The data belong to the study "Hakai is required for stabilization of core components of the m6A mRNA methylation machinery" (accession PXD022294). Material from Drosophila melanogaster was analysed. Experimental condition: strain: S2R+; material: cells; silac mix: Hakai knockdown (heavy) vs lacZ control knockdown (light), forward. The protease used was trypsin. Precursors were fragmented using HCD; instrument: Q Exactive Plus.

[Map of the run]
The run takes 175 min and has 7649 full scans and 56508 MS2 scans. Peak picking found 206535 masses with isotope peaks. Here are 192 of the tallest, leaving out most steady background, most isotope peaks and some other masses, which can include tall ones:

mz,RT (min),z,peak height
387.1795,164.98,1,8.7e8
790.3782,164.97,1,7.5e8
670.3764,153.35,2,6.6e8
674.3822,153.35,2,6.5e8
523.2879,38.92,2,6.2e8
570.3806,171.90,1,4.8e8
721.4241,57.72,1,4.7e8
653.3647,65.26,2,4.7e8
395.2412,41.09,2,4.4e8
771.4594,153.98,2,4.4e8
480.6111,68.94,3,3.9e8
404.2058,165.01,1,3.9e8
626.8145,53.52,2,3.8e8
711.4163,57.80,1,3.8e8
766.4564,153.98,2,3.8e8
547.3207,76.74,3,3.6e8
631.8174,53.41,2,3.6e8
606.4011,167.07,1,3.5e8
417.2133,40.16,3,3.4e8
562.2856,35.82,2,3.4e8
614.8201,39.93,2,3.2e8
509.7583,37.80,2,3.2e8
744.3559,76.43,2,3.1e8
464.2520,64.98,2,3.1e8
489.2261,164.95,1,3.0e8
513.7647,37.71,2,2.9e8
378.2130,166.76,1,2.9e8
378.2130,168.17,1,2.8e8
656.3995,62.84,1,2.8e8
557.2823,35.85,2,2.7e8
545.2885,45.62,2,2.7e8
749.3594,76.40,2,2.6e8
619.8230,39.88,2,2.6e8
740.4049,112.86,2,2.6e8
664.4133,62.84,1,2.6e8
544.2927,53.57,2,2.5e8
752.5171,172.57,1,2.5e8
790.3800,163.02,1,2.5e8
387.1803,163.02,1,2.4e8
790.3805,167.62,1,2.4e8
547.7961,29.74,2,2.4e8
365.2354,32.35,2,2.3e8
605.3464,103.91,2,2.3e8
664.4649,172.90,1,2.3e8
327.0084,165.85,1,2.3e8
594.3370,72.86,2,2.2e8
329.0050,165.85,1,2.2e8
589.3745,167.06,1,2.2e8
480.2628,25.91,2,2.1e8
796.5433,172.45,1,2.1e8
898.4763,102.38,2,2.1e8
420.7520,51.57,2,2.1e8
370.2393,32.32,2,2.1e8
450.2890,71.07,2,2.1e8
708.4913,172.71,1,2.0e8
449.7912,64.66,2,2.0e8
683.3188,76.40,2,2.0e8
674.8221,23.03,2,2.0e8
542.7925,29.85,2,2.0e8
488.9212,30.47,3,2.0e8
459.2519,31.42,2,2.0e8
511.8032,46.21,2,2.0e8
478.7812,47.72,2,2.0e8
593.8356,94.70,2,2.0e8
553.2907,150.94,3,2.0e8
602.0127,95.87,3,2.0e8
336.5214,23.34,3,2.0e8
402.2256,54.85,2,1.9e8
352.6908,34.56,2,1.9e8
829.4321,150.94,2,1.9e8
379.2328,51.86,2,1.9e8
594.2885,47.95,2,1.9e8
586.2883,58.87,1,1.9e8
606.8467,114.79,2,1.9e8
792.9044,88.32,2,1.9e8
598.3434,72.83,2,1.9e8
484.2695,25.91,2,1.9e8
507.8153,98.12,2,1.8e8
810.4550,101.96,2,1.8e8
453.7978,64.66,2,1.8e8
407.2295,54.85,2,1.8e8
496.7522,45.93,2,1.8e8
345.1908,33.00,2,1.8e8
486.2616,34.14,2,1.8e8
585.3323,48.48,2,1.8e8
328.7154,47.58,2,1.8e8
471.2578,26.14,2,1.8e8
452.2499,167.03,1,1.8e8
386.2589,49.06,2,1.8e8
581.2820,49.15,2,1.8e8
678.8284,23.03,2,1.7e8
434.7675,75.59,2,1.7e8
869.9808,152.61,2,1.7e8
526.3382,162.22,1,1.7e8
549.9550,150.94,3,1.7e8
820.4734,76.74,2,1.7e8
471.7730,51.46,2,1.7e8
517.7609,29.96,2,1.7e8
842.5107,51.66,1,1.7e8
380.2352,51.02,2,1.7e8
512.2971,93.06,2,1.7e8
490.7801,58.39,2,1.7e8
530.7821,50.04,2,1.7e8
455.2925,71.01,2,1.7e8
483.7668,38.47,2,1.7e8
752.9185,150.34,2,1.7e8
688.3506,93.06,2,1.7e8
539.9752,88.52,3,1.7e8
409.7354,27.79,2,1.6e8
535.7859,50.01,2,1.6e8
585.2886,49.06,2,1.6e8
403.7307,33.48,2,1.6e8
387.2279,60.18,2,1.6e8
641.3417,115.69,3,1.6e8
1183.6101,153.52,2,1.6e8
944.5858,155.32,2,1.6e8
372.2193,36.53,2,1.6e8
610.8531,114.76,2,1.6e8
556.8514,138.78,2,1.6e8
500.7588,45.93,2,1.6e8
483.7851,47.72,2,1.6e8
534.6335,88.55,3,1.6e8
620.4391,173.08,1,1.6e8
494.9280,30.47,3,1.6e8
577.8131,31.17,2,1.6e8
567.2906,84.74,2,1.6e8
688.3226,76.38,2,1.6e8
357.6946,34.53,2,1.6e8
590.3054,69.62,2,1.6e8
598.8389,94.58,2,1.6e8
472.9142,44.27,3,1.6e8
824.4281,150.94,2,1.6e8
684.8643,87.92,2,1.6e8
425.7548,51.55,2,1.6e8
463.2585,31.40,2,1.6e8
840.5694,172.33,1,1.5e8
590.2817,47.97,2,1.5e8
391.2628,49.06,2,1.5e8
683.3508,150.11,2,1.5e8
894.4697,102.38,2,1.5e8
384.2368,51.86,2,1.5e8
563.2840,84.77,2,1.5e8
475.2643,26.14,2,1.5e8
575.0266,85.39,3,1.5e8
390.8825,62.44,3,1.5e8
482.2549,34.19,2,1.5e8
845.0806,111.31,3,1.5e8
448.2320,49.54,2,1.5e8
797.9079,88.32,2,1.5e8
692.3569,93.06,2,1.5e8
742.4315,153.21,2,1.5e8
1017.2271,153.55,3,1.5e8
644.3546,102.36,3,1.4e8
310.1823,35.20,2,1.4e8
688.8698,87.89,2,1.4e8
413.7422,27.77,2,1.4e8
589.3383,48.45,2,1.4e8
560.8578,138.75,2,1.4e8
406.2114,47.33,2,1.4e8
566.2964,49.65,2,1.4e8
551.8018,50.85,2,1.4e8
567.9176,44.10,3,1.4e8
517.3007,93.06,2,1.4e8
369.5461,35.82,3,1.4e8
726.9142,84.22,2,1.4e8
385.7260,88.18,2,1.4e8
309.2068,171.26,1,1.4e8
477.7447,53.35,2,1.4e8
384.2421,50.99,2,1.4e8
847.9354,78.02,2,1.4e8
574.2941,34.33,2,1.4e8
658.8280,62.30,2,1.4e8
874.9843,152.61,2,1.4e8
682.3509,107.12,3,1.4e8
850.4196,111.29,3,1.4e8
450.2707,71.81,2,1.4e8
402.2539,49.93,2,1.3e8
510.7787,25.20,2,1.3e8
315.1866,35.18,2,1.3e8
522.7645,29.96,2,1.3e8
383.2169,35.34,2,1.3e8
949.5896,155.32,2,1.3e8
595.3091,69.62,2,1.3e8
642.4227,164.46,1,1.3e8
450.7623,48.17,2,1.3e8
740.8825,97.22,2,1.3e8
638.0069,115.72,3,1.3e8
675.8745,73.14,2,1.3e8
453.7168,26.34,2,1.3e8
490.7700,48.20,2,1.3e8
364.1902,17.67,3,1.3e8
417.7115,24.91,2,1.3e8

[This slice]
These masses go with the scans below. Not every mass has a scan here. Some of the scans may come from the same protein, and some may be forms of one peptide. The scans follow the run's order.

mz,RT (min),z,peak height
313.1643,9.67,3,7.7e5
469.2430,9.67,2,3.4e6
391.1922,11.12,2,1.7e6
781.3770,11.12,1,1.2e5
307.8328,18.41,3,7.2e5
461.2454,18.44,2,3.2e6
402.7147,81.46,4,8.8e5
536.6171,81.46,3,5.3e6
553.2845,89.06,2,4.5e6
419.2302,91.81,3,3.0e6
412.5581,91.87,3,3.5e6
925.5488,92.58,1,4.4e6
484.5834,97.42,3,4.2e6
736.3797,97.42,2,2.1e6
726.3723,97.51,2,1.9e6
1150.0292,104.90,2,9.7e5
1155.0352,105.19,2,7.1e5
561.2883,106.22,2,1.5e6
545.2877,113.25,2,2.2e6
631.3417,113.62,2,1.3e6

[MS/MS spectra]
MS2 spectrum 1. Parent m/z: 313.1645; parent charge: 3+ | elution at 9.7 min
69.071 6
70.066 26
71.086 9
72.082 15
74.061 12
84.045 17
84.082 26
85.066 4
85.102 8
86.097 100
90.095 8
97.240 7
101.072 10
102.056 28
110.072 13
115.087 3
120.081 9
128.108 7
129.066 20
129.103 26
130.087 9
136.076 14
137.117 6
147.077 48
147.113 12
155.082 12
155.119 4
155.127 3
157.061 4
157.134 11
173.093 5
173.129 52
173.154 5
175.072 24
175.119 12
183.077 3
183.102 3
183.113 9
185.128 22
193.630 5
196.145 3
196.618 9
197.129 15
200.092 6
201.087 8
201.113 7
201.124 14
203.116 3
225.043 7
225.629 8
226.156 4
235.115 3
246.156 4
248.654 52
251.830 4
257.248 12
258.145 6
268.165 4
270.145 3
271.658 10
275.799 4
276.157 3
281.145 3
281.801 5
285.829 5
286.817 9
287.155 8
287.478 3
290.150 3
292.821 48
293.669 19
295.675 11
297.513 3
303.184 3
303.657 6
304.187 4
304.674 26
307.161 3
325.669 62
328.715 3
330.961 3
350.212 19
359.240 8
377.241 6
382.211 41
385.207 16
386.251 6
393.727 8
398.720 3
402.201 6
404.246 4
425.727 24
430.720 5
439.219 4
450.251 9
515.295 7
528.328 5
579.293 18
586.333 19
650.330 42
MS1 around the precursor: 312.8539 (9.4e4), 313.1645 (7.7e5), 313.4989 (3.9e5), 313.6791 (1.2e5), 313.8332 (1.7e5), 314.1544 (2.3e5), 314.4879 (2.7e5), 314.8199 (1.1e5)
Call: SSIAEM[Oxidation]KR (secure, 99%)
Protein: Glorund, isoform D (glo, A0ACD4DAT6)
Interpreted peaks: {"imm. L/I": 86.097, "y5++": 325.669, "a2": 147.077, "y5": 650.330, "y6++": 382.211, "imm. E": 102.056, "imm. K-NH3": 84.082, "y7++": 425.727, "b2": 175.072, "y6-CH4SO++": 350.212, "y5-CH4SO": 586.333, "y5-CH4SO++": 293.669, "y4": 579.293, "imm. E-H2O": 84.045, "y1": 175.119, "y3": 450.251, "y3++": 225.629, "y7-CH4SO++": 393.727, "y4-CH4SO": 515.295, "y3-CH4SO": 386.251, "y3-CH4SO++": 193.630, "b2-H2O": 157.061, "p-H2O+++": 307.161, "y4-H2O++": 281.145, "y4++": 290.150, "b3-H2O": 270.145}

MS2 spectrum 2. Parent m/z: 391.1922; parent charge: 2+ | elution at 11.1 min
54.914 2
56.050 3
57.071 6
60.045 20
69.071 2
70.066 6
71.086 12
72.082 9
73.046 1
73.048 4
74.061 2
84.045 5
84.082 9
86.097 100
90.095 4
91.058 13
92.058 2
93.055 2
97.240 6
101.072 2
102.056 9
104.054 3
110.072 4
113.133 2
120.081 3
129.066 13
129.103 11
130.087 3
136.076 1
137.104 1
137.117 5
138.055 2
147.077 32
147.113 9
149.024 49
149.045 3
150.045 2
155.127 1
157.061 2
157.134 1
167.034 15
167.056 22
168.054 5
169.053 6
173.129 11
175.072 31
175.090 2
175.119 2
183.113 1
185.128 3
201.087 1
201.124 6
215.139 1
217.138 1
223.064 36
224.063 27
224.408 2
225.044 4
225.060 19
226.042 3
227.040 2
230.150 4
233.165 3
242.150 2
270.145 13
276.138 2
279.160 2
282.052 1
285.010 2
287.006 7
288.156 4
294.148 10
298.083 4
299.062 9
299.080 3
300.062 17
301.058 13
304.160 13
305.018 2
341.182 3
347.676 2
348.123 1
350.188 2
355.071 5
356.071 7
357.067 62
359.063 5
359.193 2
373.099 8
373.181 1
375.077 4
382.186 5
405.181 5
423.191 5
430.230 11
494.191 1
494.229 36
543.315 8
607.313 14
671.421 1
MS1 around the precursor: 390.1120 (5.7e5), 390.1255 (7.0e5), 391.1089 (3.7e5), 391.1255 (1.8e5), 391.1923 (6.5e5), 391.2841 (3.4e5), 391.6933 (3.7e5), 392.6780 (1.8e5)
Compared with scan 1, this peptide measures about 156.10 Da lighter. The peaks in common include scan 1's b2. Shifted by that mass, divided by the ion's charge: that scan's y3 to 294.148 (y2 here), y4 to 423.191 (y3 here), y5 to 494.229 (y4 here), y6++ to 304.160 (y5++ here), y7++ to 347.676 (y6++ here).
Call: SSIAEM[Oxidation]K (secure, 99%)
Protein: Glorund, isoform D (glo, A0ACD4DAT6)
Interpreted peaks: {"imm. L/I": 86.097, "y4": 494.229, "a2": 147.077, "b2": 175.072, "a1": 60.045, "y5": 607.313, "y5++": 304.160, "b3-H2O": 270.145, "y4-CH4SO": 430.230, "y1-H2O": 129.103, "y2": 294.148, "imm. E": 102.056, "y1": 147.113, "imm. K-NH3": 84.082, "y5-CH4SO": 543.315, "y3-H2O": 405.181, "p-H2O++": 382.186, "imm. E-H2O": 84.045, "y3": 423.191, "y2-CH4SO": 230.150, "b3": 288.156, "imm. M": 104.054, "b4-H2O": 341.182, "y1-NH3": 130.087, "b2-H2O": 157.061, "b4": 359.193, "y2-H2O": 276.138, "y6++": 347.676, "internal-AEM[Oxidation]": 348.123}

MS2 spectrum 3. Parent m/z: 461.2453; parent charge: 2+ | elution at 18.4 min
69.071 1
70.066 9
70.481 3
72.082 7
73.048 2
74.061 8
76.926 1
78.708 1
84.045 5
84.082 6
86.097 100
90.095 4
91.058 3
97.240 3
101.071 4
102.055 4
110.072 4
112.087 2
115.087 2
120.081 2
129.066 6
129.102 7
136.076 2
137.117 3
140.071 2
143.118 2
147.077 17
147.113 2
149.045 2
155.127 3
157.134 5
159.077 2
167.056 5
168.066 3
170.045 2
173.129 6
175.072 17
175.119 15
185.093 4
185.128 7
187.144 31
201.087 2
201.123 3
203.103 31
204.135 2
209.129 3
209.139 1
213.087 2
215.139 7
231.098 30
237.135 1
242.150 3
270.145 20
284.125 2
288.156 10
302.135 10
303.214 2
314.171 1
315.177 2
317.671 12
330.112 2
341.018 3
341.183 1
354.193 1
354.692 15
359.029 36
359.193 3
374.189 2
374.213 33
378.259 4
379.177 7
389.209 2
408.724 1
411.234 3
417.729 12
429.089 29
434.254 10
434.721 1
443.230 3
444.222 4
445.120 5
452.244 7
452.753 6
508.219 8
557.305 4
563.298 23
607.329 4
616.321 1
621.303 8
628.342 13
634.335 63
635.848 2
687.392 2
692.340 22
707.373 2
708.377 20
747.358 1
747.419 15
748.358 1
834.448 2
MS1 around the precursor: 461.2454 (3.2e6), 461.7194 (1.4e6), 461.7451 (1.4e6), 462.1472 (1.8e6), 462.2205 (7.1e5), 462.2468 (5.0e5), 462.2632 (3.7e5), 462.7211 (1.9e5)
Against scan 1, the neutral mass is about 16.00 Da lighter. Shared peaks include that scan's b2 and y1. Shifted by that mass, divided by the ion's charge: scan 1's y3 to 434.254, y4 to 563.298, y5 to 634.335, y5++ to 317.671, y6++ to 374.213.
Call: SSIAEMKR (secure, 99%)
Protein: Glorund, isoform D (glo, A0ACD4DAT6)
Interpreted peaks: {"imm. L/I": 86.097, "y5": 634.335, "y6++": 374.213, "y4": 563.298, "b3-H2O": 270.145, "b2": 175.072, "a2": 147.077, "y6": 747.419, "y1": 175.119, "y7++": 417.729, "y5++": 317.671, "b3": 288.156, "y3": 434.254, "internal-IA": 185.128, "p-H2O++": 452.244, "imm. K-NH3": 84.082, "internal-SI-CO": 173.129, "internal-IA-CO": 157.134, "imm. E-H2O": 84.045, "imm. E": 102.055, "internal-SI": 201.123, "b4": 359.193, "y2": 303.214, "y7": 834.448, "internal-AE": 201.087, "imm. R-NH3": 112.087, "b7++": 374.189, "internal-IAE": 314.171, "y5-H2O": 616.321, "y7-H2O++": 408.724, "b4-H2O": 341.183}

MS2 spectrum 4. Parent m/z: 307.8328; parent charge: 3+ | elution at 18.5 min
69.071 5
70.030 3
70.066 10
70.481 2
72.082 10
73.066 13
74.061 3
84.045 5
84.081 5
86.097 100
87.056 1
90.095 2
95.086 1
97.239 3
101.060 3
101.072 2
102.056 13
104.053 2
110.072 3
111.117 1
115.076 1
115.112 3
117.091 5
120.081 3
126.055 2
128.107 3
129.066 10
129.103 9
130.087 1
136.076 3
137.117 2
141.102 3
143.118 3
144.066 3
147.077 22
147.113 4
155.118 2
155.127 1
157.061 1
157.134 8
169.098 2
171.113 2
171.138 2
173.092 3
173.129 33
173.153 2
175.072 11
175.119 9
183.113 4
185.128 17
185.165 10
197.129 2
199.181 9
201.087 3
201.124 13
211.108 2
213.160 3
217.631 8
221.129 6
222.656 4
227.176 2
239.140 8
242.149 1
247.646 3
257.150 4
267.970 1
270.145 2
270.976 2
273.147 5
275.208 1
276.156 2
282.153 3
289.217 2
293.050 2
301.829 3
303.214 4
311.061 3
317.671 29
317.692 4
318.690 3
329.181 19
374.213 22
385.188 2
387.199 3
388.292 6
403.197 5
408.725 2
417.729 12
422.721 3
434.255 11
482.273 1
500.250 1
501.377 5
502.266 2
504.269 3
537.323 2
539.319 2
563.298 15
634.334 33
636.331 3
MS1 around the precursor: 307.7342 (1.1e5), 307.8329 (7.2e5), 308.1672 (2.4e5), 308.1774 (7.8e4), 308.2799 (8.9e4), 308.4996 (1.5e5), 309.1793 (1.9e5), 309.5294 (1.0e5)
Same neutral mass as scan 3, at another charge and at about the same time. Recurring here: scan 3's y1, y2, y3, y4, y5, y5++, y6++ and y7++.
Call: SSIAEMKR (secure, 99%)
Protein: Glorund, isoform D (glo, A0ACD4DAT6)
Interpreted peaks: {"imm. L/I": 86.097, "internal-SI-CO": 173.129, "y5": 634.334, "y5++": 317.671, "a2": 147.077, "y6++": 374.213, "internal-IA": 185.128, "y4": 563.298, "imm. E": 102.056, "internal-SI": 201.124, "y7++": 417.729, "y3": 434.255, "b2": 175.072, "y1": 175.119, "internal-IA-CO": 157.134, "y3++": 217.631, "imm. K-NH3": 84.081, "y4-H2O++": 273.147, "imm. E-H2O": 84.045, "internal-SI-H2O": 183.113, "y2": 303.214, "internal-AE": 201.087, "p-H2O+++": 301.829, "internal-AE-CO": 173.092, "y4++": 282.153, "imm. M": 104.053, "b3-H2O": 270.145, "y7-H2O++": 408.725, "b2-H2O": 157.061}

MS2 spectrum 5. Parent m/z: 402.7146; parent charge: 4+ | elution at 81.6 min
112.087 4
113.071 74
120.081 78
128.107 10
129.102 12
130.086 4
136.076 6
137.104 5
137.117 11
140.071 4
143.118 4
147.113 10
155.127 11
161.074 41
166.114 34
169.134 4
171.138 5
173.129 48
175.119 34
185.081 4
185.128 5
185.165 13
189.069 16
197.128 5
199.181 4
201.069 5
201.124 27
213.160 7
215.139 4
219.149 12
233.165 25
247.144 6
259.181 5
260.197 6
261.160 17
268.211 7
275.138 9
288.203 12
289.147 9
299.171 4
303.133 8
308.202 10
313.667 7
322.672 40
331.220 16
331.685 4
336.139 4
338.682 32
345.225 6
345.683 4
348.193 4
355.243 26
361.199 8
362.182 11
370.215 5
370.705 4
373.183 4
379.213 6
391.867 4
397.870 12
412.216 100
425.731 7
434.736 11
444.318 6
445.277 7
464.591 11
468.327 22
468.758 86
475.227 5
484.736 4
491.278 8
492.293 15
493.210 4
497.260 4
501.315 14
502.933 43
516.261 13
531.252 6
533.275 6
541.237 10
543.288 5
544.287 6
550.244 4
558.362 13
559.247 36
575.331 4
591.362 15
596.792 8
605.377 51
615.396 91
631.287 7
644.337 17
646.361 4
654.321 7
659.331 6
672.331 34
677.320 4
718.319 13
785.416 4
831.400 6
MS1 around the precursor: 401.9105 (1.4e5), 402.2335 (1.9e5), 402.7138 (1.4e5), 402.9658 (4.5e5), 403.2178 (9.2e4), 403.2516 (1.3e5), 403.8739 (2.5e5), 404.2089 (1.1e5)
Call: TDREGILFVMDRR (secure, 99%)
Protein: Glorund, isoform D (glo, A0ACD4DAT6)
Interpreted peaks: {"y6++": 412.216, "y7++": 468.758, "imm. F": 120.081, "y12+++": 502.933, "b5": 559.247, "y1": 175.119, "b6": 672.331, "y2++": 166.114, "y5++": 338.682, "a6": 644.337, "y2": 331.220, "y11+++": 464.591, "b5-H2O": 541.237, "y4++": 289.147, "b6-H2O": 654.321, "y5-NH3": 659.331, "a5": 531.252, "b7": 785.416, "imm. R-NH3": 112.087, "internal-FVMD": 493.210, "b3": 373.183}

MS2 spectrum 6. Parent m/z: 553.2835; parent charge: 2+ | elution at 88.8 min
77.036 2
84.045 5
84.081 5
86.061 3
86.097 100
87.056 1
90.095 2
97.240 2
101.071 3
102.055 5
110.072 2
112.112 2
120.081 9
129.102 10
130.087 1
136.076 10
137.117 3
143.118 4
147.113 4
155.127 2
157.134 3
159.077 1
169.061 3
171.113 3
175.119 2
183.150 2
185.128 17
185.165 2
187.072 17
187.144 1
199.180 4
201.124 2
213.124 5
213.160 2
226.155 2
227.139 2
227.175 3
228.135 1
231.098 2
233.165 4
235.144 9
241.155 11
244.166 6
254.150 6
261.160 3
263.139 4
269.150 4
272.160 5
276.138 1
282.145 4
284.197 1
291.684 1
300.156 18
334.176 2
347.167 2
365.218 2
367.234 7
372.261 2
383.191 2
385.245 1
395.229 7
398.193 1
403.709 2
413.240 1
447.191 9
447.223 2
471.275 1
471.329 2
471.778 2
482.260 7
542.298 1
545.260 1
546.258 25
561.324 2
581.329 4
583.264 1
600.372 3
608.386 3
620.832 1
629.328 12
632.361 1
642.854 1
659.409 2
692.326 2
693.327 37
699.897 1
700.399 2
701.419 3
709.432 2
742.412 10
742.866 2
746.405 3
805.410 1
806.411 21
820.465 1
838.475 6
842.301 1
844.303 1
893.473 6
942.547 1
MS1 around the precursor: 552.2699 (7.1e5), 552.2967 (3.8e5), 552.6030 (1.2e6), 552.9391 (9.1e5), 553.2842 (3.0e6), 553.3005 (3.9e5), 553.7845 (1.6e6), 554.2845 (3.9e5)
Call: EGILFVM[Oxidation]DR[Label:13C(6)15N(4)] (secure, 99%)
Protein: Glorund, isoform D (glo, A0ACD4DAT6)
Interpreted peaks: {"imm. L/I": 86.097, "y5": 693.327, "y4": 546.258, "b7": 806.411, "b3": 300.156, "b2": 187.072, "y1": 185.128, "y5-CH4SO": 629.328, "y6-CH4SO": 742.412, "y3": 447.191, "imm. F": 120.081, "b4-H2O": 395.229, "y4-CH4SO": 482.260, "imm. E-H2O": 84.045, "a1": 102.055, "a3": 272.160, "internal-LF-CO": 233.165, "b3-H2O": 282.145, "internal-GI-CO": 143.118, "internal-IL-CO": 199.180, "internal-LF": 261.160, "b2-H2O": 169.061, "internal-GI": 171.113, "internal-IL": 227.175, "y6++": 403.709, "y3-CH4SO": 383.191, "y5++": 347.167, "a4": 385.245, "internal-GIL": 284.197, "b5-H2O": 542.298, "a2": 159.077, "b4": 413.240}

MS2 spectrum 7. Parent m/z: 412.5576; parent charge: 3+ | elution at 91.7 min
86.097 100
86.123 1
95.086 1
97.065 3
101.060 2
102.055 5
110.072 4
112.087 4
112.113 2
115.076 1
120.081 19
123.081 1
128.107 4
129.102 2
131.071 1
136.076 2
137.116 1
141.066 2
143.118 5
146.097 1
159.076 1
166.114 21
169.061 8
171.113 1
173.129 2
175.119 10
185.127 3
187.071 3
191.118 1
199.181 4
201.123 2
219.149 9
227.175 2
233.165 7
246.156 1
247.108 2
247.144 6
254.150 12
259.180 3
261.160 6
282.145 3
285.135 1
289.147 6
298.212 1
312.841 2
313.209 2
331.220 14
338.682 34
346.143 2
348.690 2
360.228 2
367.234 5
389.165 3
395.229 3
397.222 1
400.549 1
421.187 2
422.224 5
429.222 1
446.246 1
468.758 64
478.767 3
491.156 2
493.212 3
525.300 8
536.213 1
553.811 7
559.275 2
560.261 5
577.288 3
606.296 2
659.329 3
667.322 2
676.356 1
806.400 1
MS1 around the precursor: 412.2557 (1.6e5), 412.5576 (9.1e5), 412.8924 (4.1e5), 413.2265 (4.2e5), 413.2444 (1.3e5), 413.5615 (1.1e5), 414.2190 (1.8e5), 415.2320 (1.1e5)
Compared with scan 5, the neutral mass is about 372.18 Da lighter. Recurring here: that scan's y1, y2, y2++, y4++, y5++ and y7++. Shifted by that mass: scan 5's b5 to 187.071 (b2 here).
Call: EGILFVMDRR (secure, 99%)
Protein: Glorund, isoform D (glo, A0ACD4DAT6)
Interpreted peaks: {"imm. L/I": 86.097, "y7++": 468.758, "y5++": 338.682, "y2++": 166.114, "imm. F": 120.081, "y2": 331.220, "y1": 175.119, "internal-FV-CO": 219.149, "y8++": 525.300, "b2-H2O": 169.061, "y9++": 553.811, "internal-LF-CO": 233.165, "y4++": 289.147, "internal-FV": 247.144, "internal-LF": 261.160, "y4-NH3": 560.261, "a1": 102.055, "internal-GI-CO": 143.118, "internal-IL-CO": 199.181, "imm. R-NH3": 112.087, "b4-H2O": 395.229, "b3-H2O": 282.145, "y4": 577.288, "b2": 187.071, "y5-NH3": 659.329, "internal-FVMD": 493.212, "internal-IL": 227.175, "y2-H2O": 313.209, "y7+++": 312.841, "internal-VMD": 346.143, "y4-H2O": 559.275, "internal-LFV": 360.228, "internal-GI": 171.113, "y5": 676.356, "y3-NH3": 429.222, "a2": 159.076, "y6-NH3": 806.400, "y3": 446.246}

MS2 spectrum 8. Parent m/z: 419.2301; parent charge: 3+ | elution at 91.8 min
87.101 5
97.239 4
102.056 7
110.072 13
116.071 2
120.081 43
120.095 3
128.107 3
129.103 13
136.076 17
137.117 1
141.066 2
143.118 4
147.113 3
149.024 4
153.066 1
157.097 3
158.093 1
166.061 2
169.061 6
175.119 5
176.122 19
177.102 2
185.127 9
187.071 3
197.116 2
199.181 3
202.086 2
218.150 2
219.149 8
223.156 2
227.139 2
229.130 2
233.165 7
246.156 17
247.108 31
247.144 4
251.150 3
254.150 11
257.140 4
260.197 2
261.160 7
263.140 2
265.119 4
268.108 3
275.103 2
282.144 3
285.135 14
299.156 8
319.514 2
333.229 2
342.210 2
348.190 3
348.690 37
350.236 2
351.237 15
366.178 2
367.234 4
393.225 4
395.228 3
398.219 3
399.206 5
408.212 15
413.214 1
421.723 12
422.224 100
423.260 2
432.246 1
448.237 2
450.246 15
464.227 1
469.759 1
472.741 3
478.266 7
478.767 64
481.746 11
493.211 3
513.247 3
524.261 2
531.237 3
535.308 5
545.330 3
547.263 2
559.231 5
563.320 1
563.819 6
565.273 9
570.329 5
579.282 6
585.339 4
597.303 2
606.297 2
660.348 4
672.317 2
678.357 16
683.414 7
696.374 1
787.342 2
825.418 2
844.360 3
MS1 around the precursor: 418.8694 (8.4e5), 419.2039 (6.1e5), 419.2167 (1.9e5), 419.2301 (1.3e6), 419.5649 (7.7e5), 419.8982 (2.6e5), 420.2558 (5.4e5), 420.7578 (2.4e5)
Against scan 7, this peptide measures about 20.02 Da heavier. The peaks in common include scan 7's b2. Moved by the same mass, divided by the ion's charge: scan 7's y2 to 351.237, y2++ to 176.122, y4 to 597.303, y4++ to 299.156, y5 to 696.374.
Call: EGILFVMDR[Label:13C(6)15N(4)]R[Label:13C(6)15N(4)] (secure, 99%)
Protein: Glorund, isoform D (glo, A0ACD4DAT6)
Interpreted peaks: {"y6++": 422.224, "y7++": 478.767, "imm. F": 120.081, "y5++": 348.690, "y2++": 176.122, "y5-H2O": 678.357, "y2": 351.237, "y1": 185.127, "y4++": 299.156, "internal-FV-CO": 219.149, "internal-LF": 261.160, "a1": 102.056, "internal-LF-CO": 233.165, "b2-H2O": 169.061, "y9++": 563.819, "y8++": 535.308, "internal-FV": 247.144, "b4-H2O": 395.228, "internal-FVMD": 493.211, "b3-H2O": 282.144, "b2": 187.071, "y4": 597.303, "y2-H2O": 333.229, "y7+++": 319.514, "y5": 696.374, "y7-H2O++": 469.759}

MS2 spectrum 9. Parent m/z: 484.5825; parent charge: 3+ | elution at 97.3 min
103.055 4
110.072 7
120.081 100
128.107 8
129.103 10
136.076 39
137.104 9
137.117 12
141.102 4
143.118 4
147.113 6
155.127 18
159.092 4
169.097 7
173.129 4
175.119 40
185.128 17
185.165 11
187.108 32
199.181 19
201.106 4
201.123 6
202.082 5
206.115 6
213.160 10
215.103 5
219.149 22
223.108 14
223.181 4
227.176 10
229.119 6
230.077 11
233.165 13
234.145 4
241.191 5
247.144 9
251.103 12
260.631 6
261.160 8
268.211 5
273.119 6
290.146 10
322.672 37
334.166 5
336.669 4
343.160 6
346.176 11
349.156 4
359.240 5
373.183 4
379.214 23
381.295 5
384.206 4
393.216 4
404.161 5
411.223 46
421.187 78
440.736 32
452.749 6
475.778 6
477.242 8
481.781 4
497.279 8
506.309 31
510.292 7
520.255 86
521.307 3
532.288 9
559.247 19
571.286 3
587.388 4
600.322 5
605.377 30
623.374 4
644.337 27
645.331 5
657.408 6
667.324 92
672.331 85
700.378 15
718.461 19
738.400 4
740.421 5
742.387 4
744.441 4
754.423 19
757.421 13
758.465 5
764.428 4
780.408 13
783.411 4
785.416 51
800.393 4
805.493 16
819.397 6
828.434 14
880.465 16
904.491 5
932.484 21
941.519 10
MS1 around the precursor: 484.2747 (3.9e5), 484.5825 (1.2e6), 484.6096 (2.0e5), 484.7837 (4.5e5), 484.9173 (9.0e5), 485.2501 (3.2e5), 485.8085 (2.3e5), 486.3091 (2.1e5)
Compared with scan 5, the neutral mass is about 156.10 Da lighter. The peaks in common include that scan's b3, b5, b6, b7 and y1. Shifted by that mass, divided by the ion's charge: scan 5's y5++ to 260.631 (y4++ here), y6++ to 334.166 (y5++ here).
Call: TDREGILFVMDR (secure, 99%)
Protein: Glorund, isoform D (glo, A0ACD4DAT6)
Interpreted peaks: {"imm. F": 120.081, "y5": 667.324, "y4": 520.255, "b6": 672.331, "y3": 421.187, "b7": 785.416, "y1": 175.119, "a6": 644.337, "internal-FV-CO": 219.149, "b8": 932.484, "b5": 559.247, "internal-IL-CO": 199.181, "y6": 780.408, "a7": 757.421, "internal-LF-CO": 233.165, "internal-IL": 227.176, "y2": 290.146, "internal-FV": 247.144, "internal-LF": 261.160, "y4++": 260.631, "y2-NH3": 273.119, "a8": 904.491, "y3-NH3": 404.161, "y5++": 334.166, "b7-H2O++": 384.206, "b6++": 336.669, "b7++": 393.216, "b3": 373.183}

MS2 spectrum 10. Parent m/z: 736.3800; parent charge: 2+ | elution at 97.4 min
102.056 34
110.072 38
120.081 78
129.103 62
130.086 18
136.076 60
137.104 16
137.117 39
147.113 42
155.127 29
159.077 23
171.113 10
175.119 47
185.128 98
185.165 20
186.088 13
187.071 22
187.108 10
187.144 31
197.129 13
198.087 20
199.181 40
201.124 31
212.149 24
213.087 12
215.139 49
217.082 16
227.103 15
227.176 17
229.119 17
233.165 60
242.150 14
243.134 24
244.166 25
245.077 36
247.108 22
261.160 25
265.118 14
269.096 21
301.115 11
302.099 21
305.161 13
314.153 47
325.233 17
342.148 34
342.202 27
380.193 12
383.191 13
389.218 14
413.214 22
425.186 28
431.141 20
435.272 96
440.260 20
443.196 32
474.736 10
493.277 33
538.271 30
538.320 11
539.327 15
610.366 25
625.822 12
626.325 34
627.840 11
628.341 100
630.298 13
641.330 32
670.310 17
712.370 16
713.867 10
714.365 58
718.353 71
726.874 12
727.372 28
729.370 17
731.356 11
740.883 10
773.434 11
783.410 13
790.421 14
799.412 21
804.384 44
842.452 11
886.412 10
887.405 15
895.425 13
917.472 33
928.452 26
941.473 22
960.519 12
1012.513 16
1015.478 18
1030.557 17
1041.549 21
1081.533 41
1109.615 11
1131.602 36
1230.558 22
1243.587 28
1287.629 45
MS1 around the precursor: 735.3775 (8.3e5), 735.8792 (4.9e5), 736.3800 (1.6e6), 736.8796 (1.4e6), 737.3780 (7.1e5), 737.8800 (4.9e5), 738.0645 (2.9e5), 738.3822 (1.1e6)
Call: TDR[Label:13C(6)15N(4)]EGILFVMDR[Label:13C(6)15N(4)] (uncertain, 55%)
Protein: Glorund, isoform D (glo, A0ACD4DAT6), if the peptide is right
Interpreted peaks: {"y10++": 628.341, "y1": 185.128, "imm. F": 120.081, "b11": 1287.629, "imm. E": 102.056, "p-H2O++": 727.372, "b2": 217.082, "y6": 790.421, "b3": 383.191, "y8": 960.519}

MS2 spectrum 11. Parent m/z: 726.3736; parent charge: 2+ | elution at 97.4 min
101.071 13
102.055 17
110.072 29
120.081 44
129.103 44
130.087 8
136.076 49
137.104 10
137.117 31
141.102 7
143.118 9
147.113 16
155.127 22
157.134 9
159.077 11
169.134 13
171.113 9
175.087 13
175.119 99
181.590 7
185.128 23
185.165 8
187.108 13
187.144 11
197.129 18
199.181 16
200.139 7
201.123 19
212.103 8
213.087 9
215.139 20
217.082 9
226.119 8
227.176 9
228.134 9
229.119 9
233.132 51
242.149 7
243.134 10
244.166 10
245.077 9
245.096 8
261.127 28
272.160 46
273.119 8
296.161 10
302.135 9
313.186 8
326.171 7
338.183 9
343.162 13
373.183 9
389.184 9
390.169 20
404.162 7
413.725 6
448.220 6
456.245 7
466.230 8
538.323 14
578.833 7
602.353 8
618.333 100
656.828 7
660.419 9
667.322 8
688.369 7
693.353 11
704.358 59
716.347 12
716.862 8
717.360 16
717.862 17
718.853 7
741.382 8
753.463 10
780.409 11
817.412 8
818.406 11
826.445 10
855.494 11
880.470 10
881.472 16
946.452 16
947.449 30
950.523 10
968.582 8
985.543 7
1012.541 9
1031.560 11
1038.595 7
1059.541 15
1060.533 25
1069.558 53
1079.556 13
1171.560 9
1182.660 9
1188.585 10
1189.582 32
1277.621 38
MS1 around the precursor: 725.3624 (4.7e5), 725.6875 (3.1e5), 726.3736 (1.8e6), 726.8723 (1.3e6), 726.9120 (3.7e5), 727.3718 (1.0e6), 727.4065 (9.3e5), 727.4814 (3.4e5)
Same neutral mass as scan 9, at another charge and at about the same time. The peaks in common include scan 9's b3, y1, y5 and y6.
Call: TDREGILFVMDR (secure, 99%)
Protein: Glorund, isoform D (glo, A0ACD4DAT6)
Interpreted peaks: {"y10++": 618.333, "y1": 175.119, "imm. F": 120.081, "b11": 1277.621, "p-NH3++": 717.862, "imm. E": 102.055, "p-H2O++": 717.360, "y9": 1079.556, "b9": 1031.560, "y6": 780.409, "y8": 950.523, "b3": 373.183, "b2": 217.082, "y5": 667.322, "y2-NH3": 273.119, "y3-NH3": 404.162}

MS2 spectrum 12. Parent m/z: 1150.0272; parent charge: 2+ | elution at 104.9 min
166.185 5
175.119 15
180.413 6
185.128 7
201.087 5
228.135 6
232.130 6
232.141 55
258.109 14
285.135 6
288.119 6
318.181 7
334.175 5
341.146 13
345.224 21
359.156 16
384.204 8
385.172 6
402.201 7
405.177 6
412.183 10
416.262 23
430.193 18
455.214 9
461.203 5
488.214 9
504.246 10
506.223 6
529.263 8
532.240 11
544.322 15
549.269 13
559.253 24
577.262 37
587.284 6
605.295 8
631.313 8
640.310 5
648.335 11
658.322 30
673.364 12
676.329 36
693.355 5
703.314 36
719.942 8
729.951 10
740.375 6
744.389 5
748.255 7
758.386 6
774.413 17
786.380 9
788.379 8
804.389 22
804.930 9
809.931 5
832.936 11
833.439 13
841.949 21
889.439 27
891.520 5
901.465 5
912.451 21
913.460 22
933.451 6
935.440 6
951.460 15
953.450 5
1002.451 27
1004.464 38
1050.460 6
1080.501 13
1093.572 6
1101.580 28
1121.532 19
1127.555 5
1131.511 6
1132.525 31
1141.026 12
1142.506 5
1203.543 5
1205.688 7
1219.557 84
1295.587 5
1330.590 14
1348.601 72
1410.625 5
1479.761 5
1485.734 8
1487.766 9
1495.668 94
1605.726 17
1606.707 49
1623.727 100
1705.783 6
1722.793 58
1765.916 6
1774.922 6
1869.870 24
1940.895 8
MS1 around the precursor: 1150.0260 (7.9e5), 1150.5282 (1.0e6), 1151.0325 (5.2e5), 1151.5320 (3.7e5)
Call: ATGEAFVQFESQDDTEQALGR (secure, 99%)
Protein: Glorund, isoform D (glo, A0ACD4DAT6)
Interpreted peaks: {"y14": 1623.727, "y13": 1495.668, "y11": 1219.557, "y12": 1348.601, "y15": 1722.793, "y2": 232.141, "y14-NH3": 1606.707, "y9": 1004.464, "b6": 577.262, "b7": 676.329, "y10": 1132.525, "b7-H2O": 658.322, "y8": 889.439, "b6-H2O": 559.253, "y16": 1869.870, "y4": 416.262, "b8": 804.389, "y3": 345.224, "b5": 430.193, "y14-H2O": 1605.726, "y7": 774.413, "b4": 359.156, "b9": 951.460, "y5": 544.322, "y1": 175.119, "internal-EQ": 258.109, "y12-H2O": 1330.590, "b4-H2O": 341.146, "b10": 1080.501, "a6": 549.269, "y6": 673.364, "p-H2O++": 1141.026, "a7": 648.335, "b5-H2O": 412.183, "internal-VQFE": 504.246, "b8-H2O": 786.380, "y17": 1940.895, "internal-AFV": 318.181, "internal-AL": 185.128, "a5": 402.201, "internal-QFE": 405.177, "y15-NH3": 1705.783, "y16++": 935.440, "internal-VQ": 228.135, "internal-TGE": 288.119, "b9-H2O": 933.451, "internal-EA": 201.087, "b13": 1410.625, "b12": 1295.587}

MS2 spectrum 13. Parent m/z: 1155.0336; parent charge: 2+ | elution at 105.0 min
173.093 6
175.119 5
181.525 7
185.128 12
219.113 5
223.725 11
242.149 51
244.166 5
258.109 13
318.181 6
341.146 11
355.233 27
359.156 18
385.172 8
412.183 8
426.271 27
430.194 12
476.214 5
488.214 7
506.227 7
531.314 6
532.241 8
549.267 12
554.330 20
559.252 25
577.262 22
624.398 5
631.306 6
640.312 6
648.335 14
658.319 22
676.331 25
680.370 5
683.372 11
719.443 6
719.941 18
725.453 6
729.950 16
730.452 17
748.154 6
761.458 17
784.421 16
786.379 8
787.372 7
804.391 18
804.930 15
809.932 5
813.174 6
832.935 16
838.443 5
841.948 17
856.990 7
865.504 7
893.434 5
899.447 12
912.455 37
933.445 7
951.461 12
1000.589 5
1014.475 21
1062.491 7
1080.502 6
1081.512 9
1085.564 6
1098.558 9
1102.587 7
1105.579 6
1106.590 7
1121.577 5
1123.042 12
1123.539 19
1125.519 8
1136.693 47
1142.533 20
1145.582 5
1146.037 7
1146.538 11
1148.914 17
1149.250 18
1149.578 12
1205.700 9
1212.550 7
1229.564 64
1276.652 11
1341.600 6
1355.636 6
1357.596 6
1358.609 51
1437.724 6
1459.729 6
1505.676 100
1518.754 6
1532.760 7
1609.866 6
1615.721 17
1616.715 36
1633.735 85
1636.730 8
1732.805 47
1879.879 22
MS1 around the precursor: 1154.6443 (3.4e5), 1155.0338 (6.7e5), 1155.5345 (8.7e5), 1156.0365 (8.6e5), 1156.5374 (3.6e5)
Against scan 12, the neutral mass is about 10.01 Da heavier. Recurring here: scan 12's b4, b5, b6, b7, b8, b9 and b10. Moved by the same mass: that scan's y1 to 185.128, y2 to 242.149, y3 to 355.233, y4 to 426.271, y5 to 554.330.
Call: ATGEAFVQFESQDDTEQALGR[Label:13C(6)15N(4)] (secure, 99%)
Protein: Glorund, isoform D (glo, A0ACD4DAT6)
Interpreted peaks: {"y13": 1505.676, "y14": 1633.735, "y11": 1229.564, "y12": 1358.609, "y2": 242.149, "y15": 1732.805, "y14-NH3": 1616.715, "y4": 426.271, "y3": 355.233, "b6-H2O": 559.252, "b7": 676.331, "b7-H2O": 658.319, "y16": 1879.879, "b6": 577.262, "y9": 1014.475, "y10": 1142.533, "y5": 554.330, "b4": 359.156, "b8": 804.391, "y14-H2O": 1615.721, "y7": 784.421, "a7": 648.335, "internal-EQ": 258.109, "y1": 185.128, "a6": 549.267, "y8": 899.447, "b5": 430.194, "b9": 951.461, "y6": 683.372, "b4-H2O": 341.146, "p-H2O++ M+1": 1146.538, "b5-H2O": 412.183, "b8-H2O": 786.379, "b9-H2O": 933.445, "b10-H2O": 1062.491, "p-H2O++": 1146.037, "b2": 173.093, "b10": 1080.502, "internal-AFV": 318.181, "internal-AF": 219.113}

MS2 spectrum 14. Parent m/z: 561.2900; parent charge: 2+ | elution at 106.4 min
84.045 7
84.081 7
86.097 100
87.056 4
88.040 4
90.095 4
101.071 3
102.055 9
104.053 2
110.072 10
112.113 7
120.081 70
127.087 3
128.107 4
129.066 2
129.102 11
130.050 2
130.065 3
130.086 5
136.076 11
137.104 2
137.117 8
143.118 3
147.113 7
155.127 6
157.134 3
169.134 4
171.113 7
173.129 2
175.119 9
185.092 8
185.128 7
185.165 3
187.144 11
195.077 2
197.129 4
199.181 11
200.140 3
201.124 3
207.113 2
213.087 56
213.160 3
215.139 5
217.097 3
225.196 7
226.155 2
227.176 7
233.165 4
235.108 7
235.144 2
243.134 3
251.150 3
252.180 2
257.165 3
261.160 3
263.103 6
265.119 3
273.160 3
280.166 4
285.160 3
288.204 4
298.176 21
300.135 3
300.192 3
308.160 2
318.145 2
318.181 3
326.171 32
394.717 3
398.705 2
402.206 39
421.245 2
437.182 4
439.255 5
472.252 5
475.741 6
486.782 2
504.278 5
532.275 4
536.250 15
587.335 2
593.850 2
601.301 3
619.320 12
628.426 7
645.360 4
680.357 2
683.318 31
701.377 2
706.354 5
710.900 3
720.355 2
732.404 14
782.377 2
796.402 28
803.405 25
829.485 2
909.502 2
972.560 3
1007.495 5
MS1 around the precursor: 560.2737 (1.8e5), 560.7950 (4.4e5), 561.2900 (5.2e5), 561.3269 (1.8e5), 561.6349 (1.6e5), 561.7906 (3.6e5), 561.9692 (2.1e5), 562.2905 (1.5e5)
Call: [Delta:H(2)C(2)]-EGILFVM[Oxidation]DR (favoured, 80%)
Protein: Glorund, isoform D (glo, A0ACD4DAT6), if the peptide is right
Interpreted peaks: {"imm. L/I": 86.097, "imm. F": 120.081, "b2": 213.087, "b3": 326.171, "y5": 683.318, "y6": 796.402, "a3": 298.176, "y4": 536.250, "y6-CH4SO": 732.404, "y5-CH4SO": 619.320, "internal-IL-CO": 199.181, "y1": 175.119, "imm. E": 102.055, "a2": 185.092, "imm. E-H2O": 84.045, "internal-IL": 227.176, "internal-GI": 171.113, "b4": 439.255, "y4-CH4SO": 472.252, "internal-LF-CO": 233.165, "y3": 437.182, "imm. D": 88.040, "internal-GI-CO": 143.118, "internal-LF": 261.160, "imm. M": 104.053, "y6++": 398.705, "b4-H2O": 421.245, "b2-H2O": 195.077, "b3-H2O": 308.160}

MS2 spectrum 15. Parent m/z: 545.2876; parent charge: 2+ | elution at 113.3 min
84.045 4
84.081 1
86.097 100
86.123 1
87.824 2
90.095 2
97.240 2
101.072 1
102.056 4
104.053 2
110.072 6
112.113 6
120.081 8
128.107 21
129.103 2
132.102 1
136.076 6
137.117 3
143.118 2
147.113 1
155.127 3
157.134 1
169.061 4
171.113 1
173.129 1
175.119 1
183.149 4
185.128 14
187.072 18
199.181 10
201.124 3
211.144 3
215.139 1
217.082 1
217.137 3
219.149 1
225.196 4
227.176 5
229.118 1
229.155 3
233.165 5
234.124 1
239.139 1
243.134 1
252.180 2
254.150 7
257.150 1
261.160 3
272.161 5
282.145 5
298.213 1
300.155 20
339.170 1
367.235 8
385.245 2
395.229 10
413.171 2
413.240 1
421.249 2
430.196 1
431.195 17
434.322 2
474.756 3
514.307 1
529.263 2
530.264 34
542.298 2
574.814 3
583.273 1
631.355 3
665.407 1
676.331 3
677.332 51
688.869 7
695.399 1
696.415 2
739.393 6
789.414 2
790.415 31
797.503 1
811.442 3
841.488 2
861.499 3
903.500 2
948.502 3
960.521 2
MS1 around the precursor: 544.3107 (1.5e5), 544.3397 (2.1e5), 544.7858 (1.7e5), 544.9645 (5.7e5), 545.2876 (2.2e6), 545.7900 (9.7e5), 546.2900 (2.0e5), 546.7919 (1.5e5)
Compared with scan 6, the neutral mass is about 15.99 Da lighter. Shared peaks include scan 6's b2, b3, b4 and y1. Moved by the same mass, divided by the ion's charge: that scan's b7 to 790.415, y3 to 431.195, y4 to 530.264, y5 to 677.332, y5++ to 339.170.
Call: EGILFVMDR[Label:13C(6)15N(4)] (secure, 99%)
Protein: Glorund, isoform D (glo, A0ACD4DAT6)
Interpreted peaks: {"imm. L/I": 86.097, "y5": 677.332, "y4": 530.264, "b7": 790.415, "b3": 300.155, "b2": 187.072, "y3": 431.195, "y1": 185.128, "b4-H2O": 395.229, "internal-IL-CO": 199.181, "imm. F": 120.081, "b3-H2O": 282.145, "internal-IL": 227.176, "internal-LF-CO": 233.165, "a3": 272.161, "a1": 102.056, "imm. E-H2O": 84.045, "b2-H2O": 169.061, "internal-LF": 261.160, "b5-H2O": 542.298, "imm. M": 104.053, "y7": 903.500, "internal-GI-CO": 143.118, "y8": 960.521, "a4": 385.245, "internal-GI": 171.113, "y5++": 339.170, "b4": 413.240}

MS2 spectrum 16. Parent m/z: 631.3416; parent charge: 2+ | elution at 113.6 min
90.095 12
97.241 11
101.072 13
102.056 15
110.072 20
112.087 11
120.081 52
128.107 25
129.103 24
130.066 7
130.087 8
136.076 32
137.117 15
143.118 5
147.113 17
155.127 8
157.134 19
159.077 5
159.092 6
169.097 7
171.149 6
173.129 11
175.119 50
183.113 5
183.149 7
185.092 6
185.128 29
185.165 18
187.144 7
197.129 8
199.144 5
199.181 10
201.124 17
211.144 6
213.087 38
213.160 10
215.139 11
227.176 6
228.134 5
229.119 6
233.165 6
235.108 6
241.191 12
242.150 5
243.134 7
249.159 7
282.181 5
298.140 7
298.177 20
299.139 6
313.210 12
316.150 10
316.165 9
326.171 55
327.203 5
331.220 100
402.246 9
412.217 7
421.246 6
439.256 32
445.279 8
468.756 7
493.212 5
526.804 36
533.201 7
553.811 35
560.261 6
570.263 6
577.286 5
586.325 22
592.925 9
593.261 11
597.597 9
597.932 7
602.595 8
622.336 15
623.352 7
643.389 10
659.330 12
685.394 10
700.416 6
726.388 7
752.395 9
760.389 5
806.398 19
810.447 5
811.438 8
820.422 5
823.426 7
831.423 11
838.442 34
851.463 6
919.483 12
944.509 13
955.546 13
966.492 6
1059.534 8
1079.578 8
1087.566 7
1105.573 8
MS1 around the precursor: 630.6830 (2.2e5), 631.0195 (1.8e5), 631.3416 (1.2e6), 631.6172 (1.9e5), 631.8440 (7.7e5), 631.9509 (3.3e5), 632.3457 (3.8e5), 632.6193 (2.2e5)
Relative to scan 7, the neutral mass is about 26.02 Da heavier. The peaks in common include that scan's y1, y2, y4, y7++ and y9++. Moved by the same mass: that scan's b2 to 213.087.
Call: [Delta:H(2)C(2)]-EGILFVMDRR (probable, 90%)
Protein: Glorund, isoform D (glo, A0ACD4DAT6)
Interpreted peaks: {"y2": 331.220, "b3": 326.171, "imm. F": 120.081, "y1": 175.119, "b2": 213.087, "y9++": 553.811, "b4": 439.256, "b5": 586.325, "a3": 298.177, "y6-NH3": 806.398, "p-H2O++": 622.336, "imm. E": 102.056, "y2-H2O": 313.210, "y5-NH3": 659.330, "y7-NH3": 919.483, "imm. R-NH3": 112.087, "b6": 685.394, "y7++": 468.756, "y6": 823.426, "b9": 1087.566, "y6++": 412.217, "b4-H2O": 421.246, "y4-NH3": 560.261, "a2": 185.092, "internal-FVMD": 493.212, "y4": 577.286}

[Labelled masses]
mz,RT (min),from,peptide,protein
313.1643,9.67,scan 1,SSIAEM[Oxidation]KR,glo
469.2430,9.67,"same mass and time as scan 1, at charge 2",SSIAEM[Oxidation]KR,glo
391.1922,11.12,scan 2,SSIAEM[Oxidation]K,glo
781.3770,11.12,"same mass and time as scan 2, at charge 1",SSIAEM[Oxidation]K,glo
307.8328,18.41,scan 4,SSIAEMKR,glo
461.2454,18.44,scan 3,SSIAEMKR,glo
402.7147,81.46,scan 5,TDREGILFVMDRR,glo
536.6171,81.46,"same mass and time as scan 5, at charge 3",TDREGILFVMDRR,glo
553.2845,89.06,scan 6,EGILFVM[Oxidation]DR[Label:13C(6)15N(4)],glo
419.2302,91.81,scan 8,EGILFVMDR[Label:13C(6)15N(4)]R[Label:13C(6)15N(4)],glo
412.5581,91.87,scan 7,EGILFVMDRR,glo
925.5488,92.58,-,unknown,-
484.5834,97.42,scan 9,TDREGILFVMDR,glo
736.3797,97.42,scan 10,TDR[Label:13C(6)15N(4)]EGILFVMDR[Label:13C(6)15N(4)] (uncertain),"glo, if the peptide is right"
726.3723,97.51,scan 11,TDREGILFVMDR,glo
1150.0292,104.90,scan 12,ATGEAFVQFESQDDTEQALGR,glo
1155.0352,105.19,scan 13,ATGEAFVQFESQDDTEQALGR[Label:13C(6)15N(4)],glo
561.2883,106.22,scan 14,[Delta:H(2)C(2)]-EGILFVM[Oxidation]DR (uncertain),"glo, if the peptide is right"
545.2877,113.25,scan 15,EGILFVMDR[Label:13C(6)15N(4)],glo
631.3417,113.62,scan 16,[Delta:H(2)C(2)]-EGILFVMDRR,glo

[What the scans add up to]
- Scans 1, 2, 3, 4, 5, 6, 7, 8, 9, 11, 12, 13, 15 and 16: 7 peptides of Glorund, isoform D (glo, A0ACD4DAT6). These scans cover residues 173-185, 188-208 and 223-230 of its 586 residues. Scans 10 and 14 may belong here too.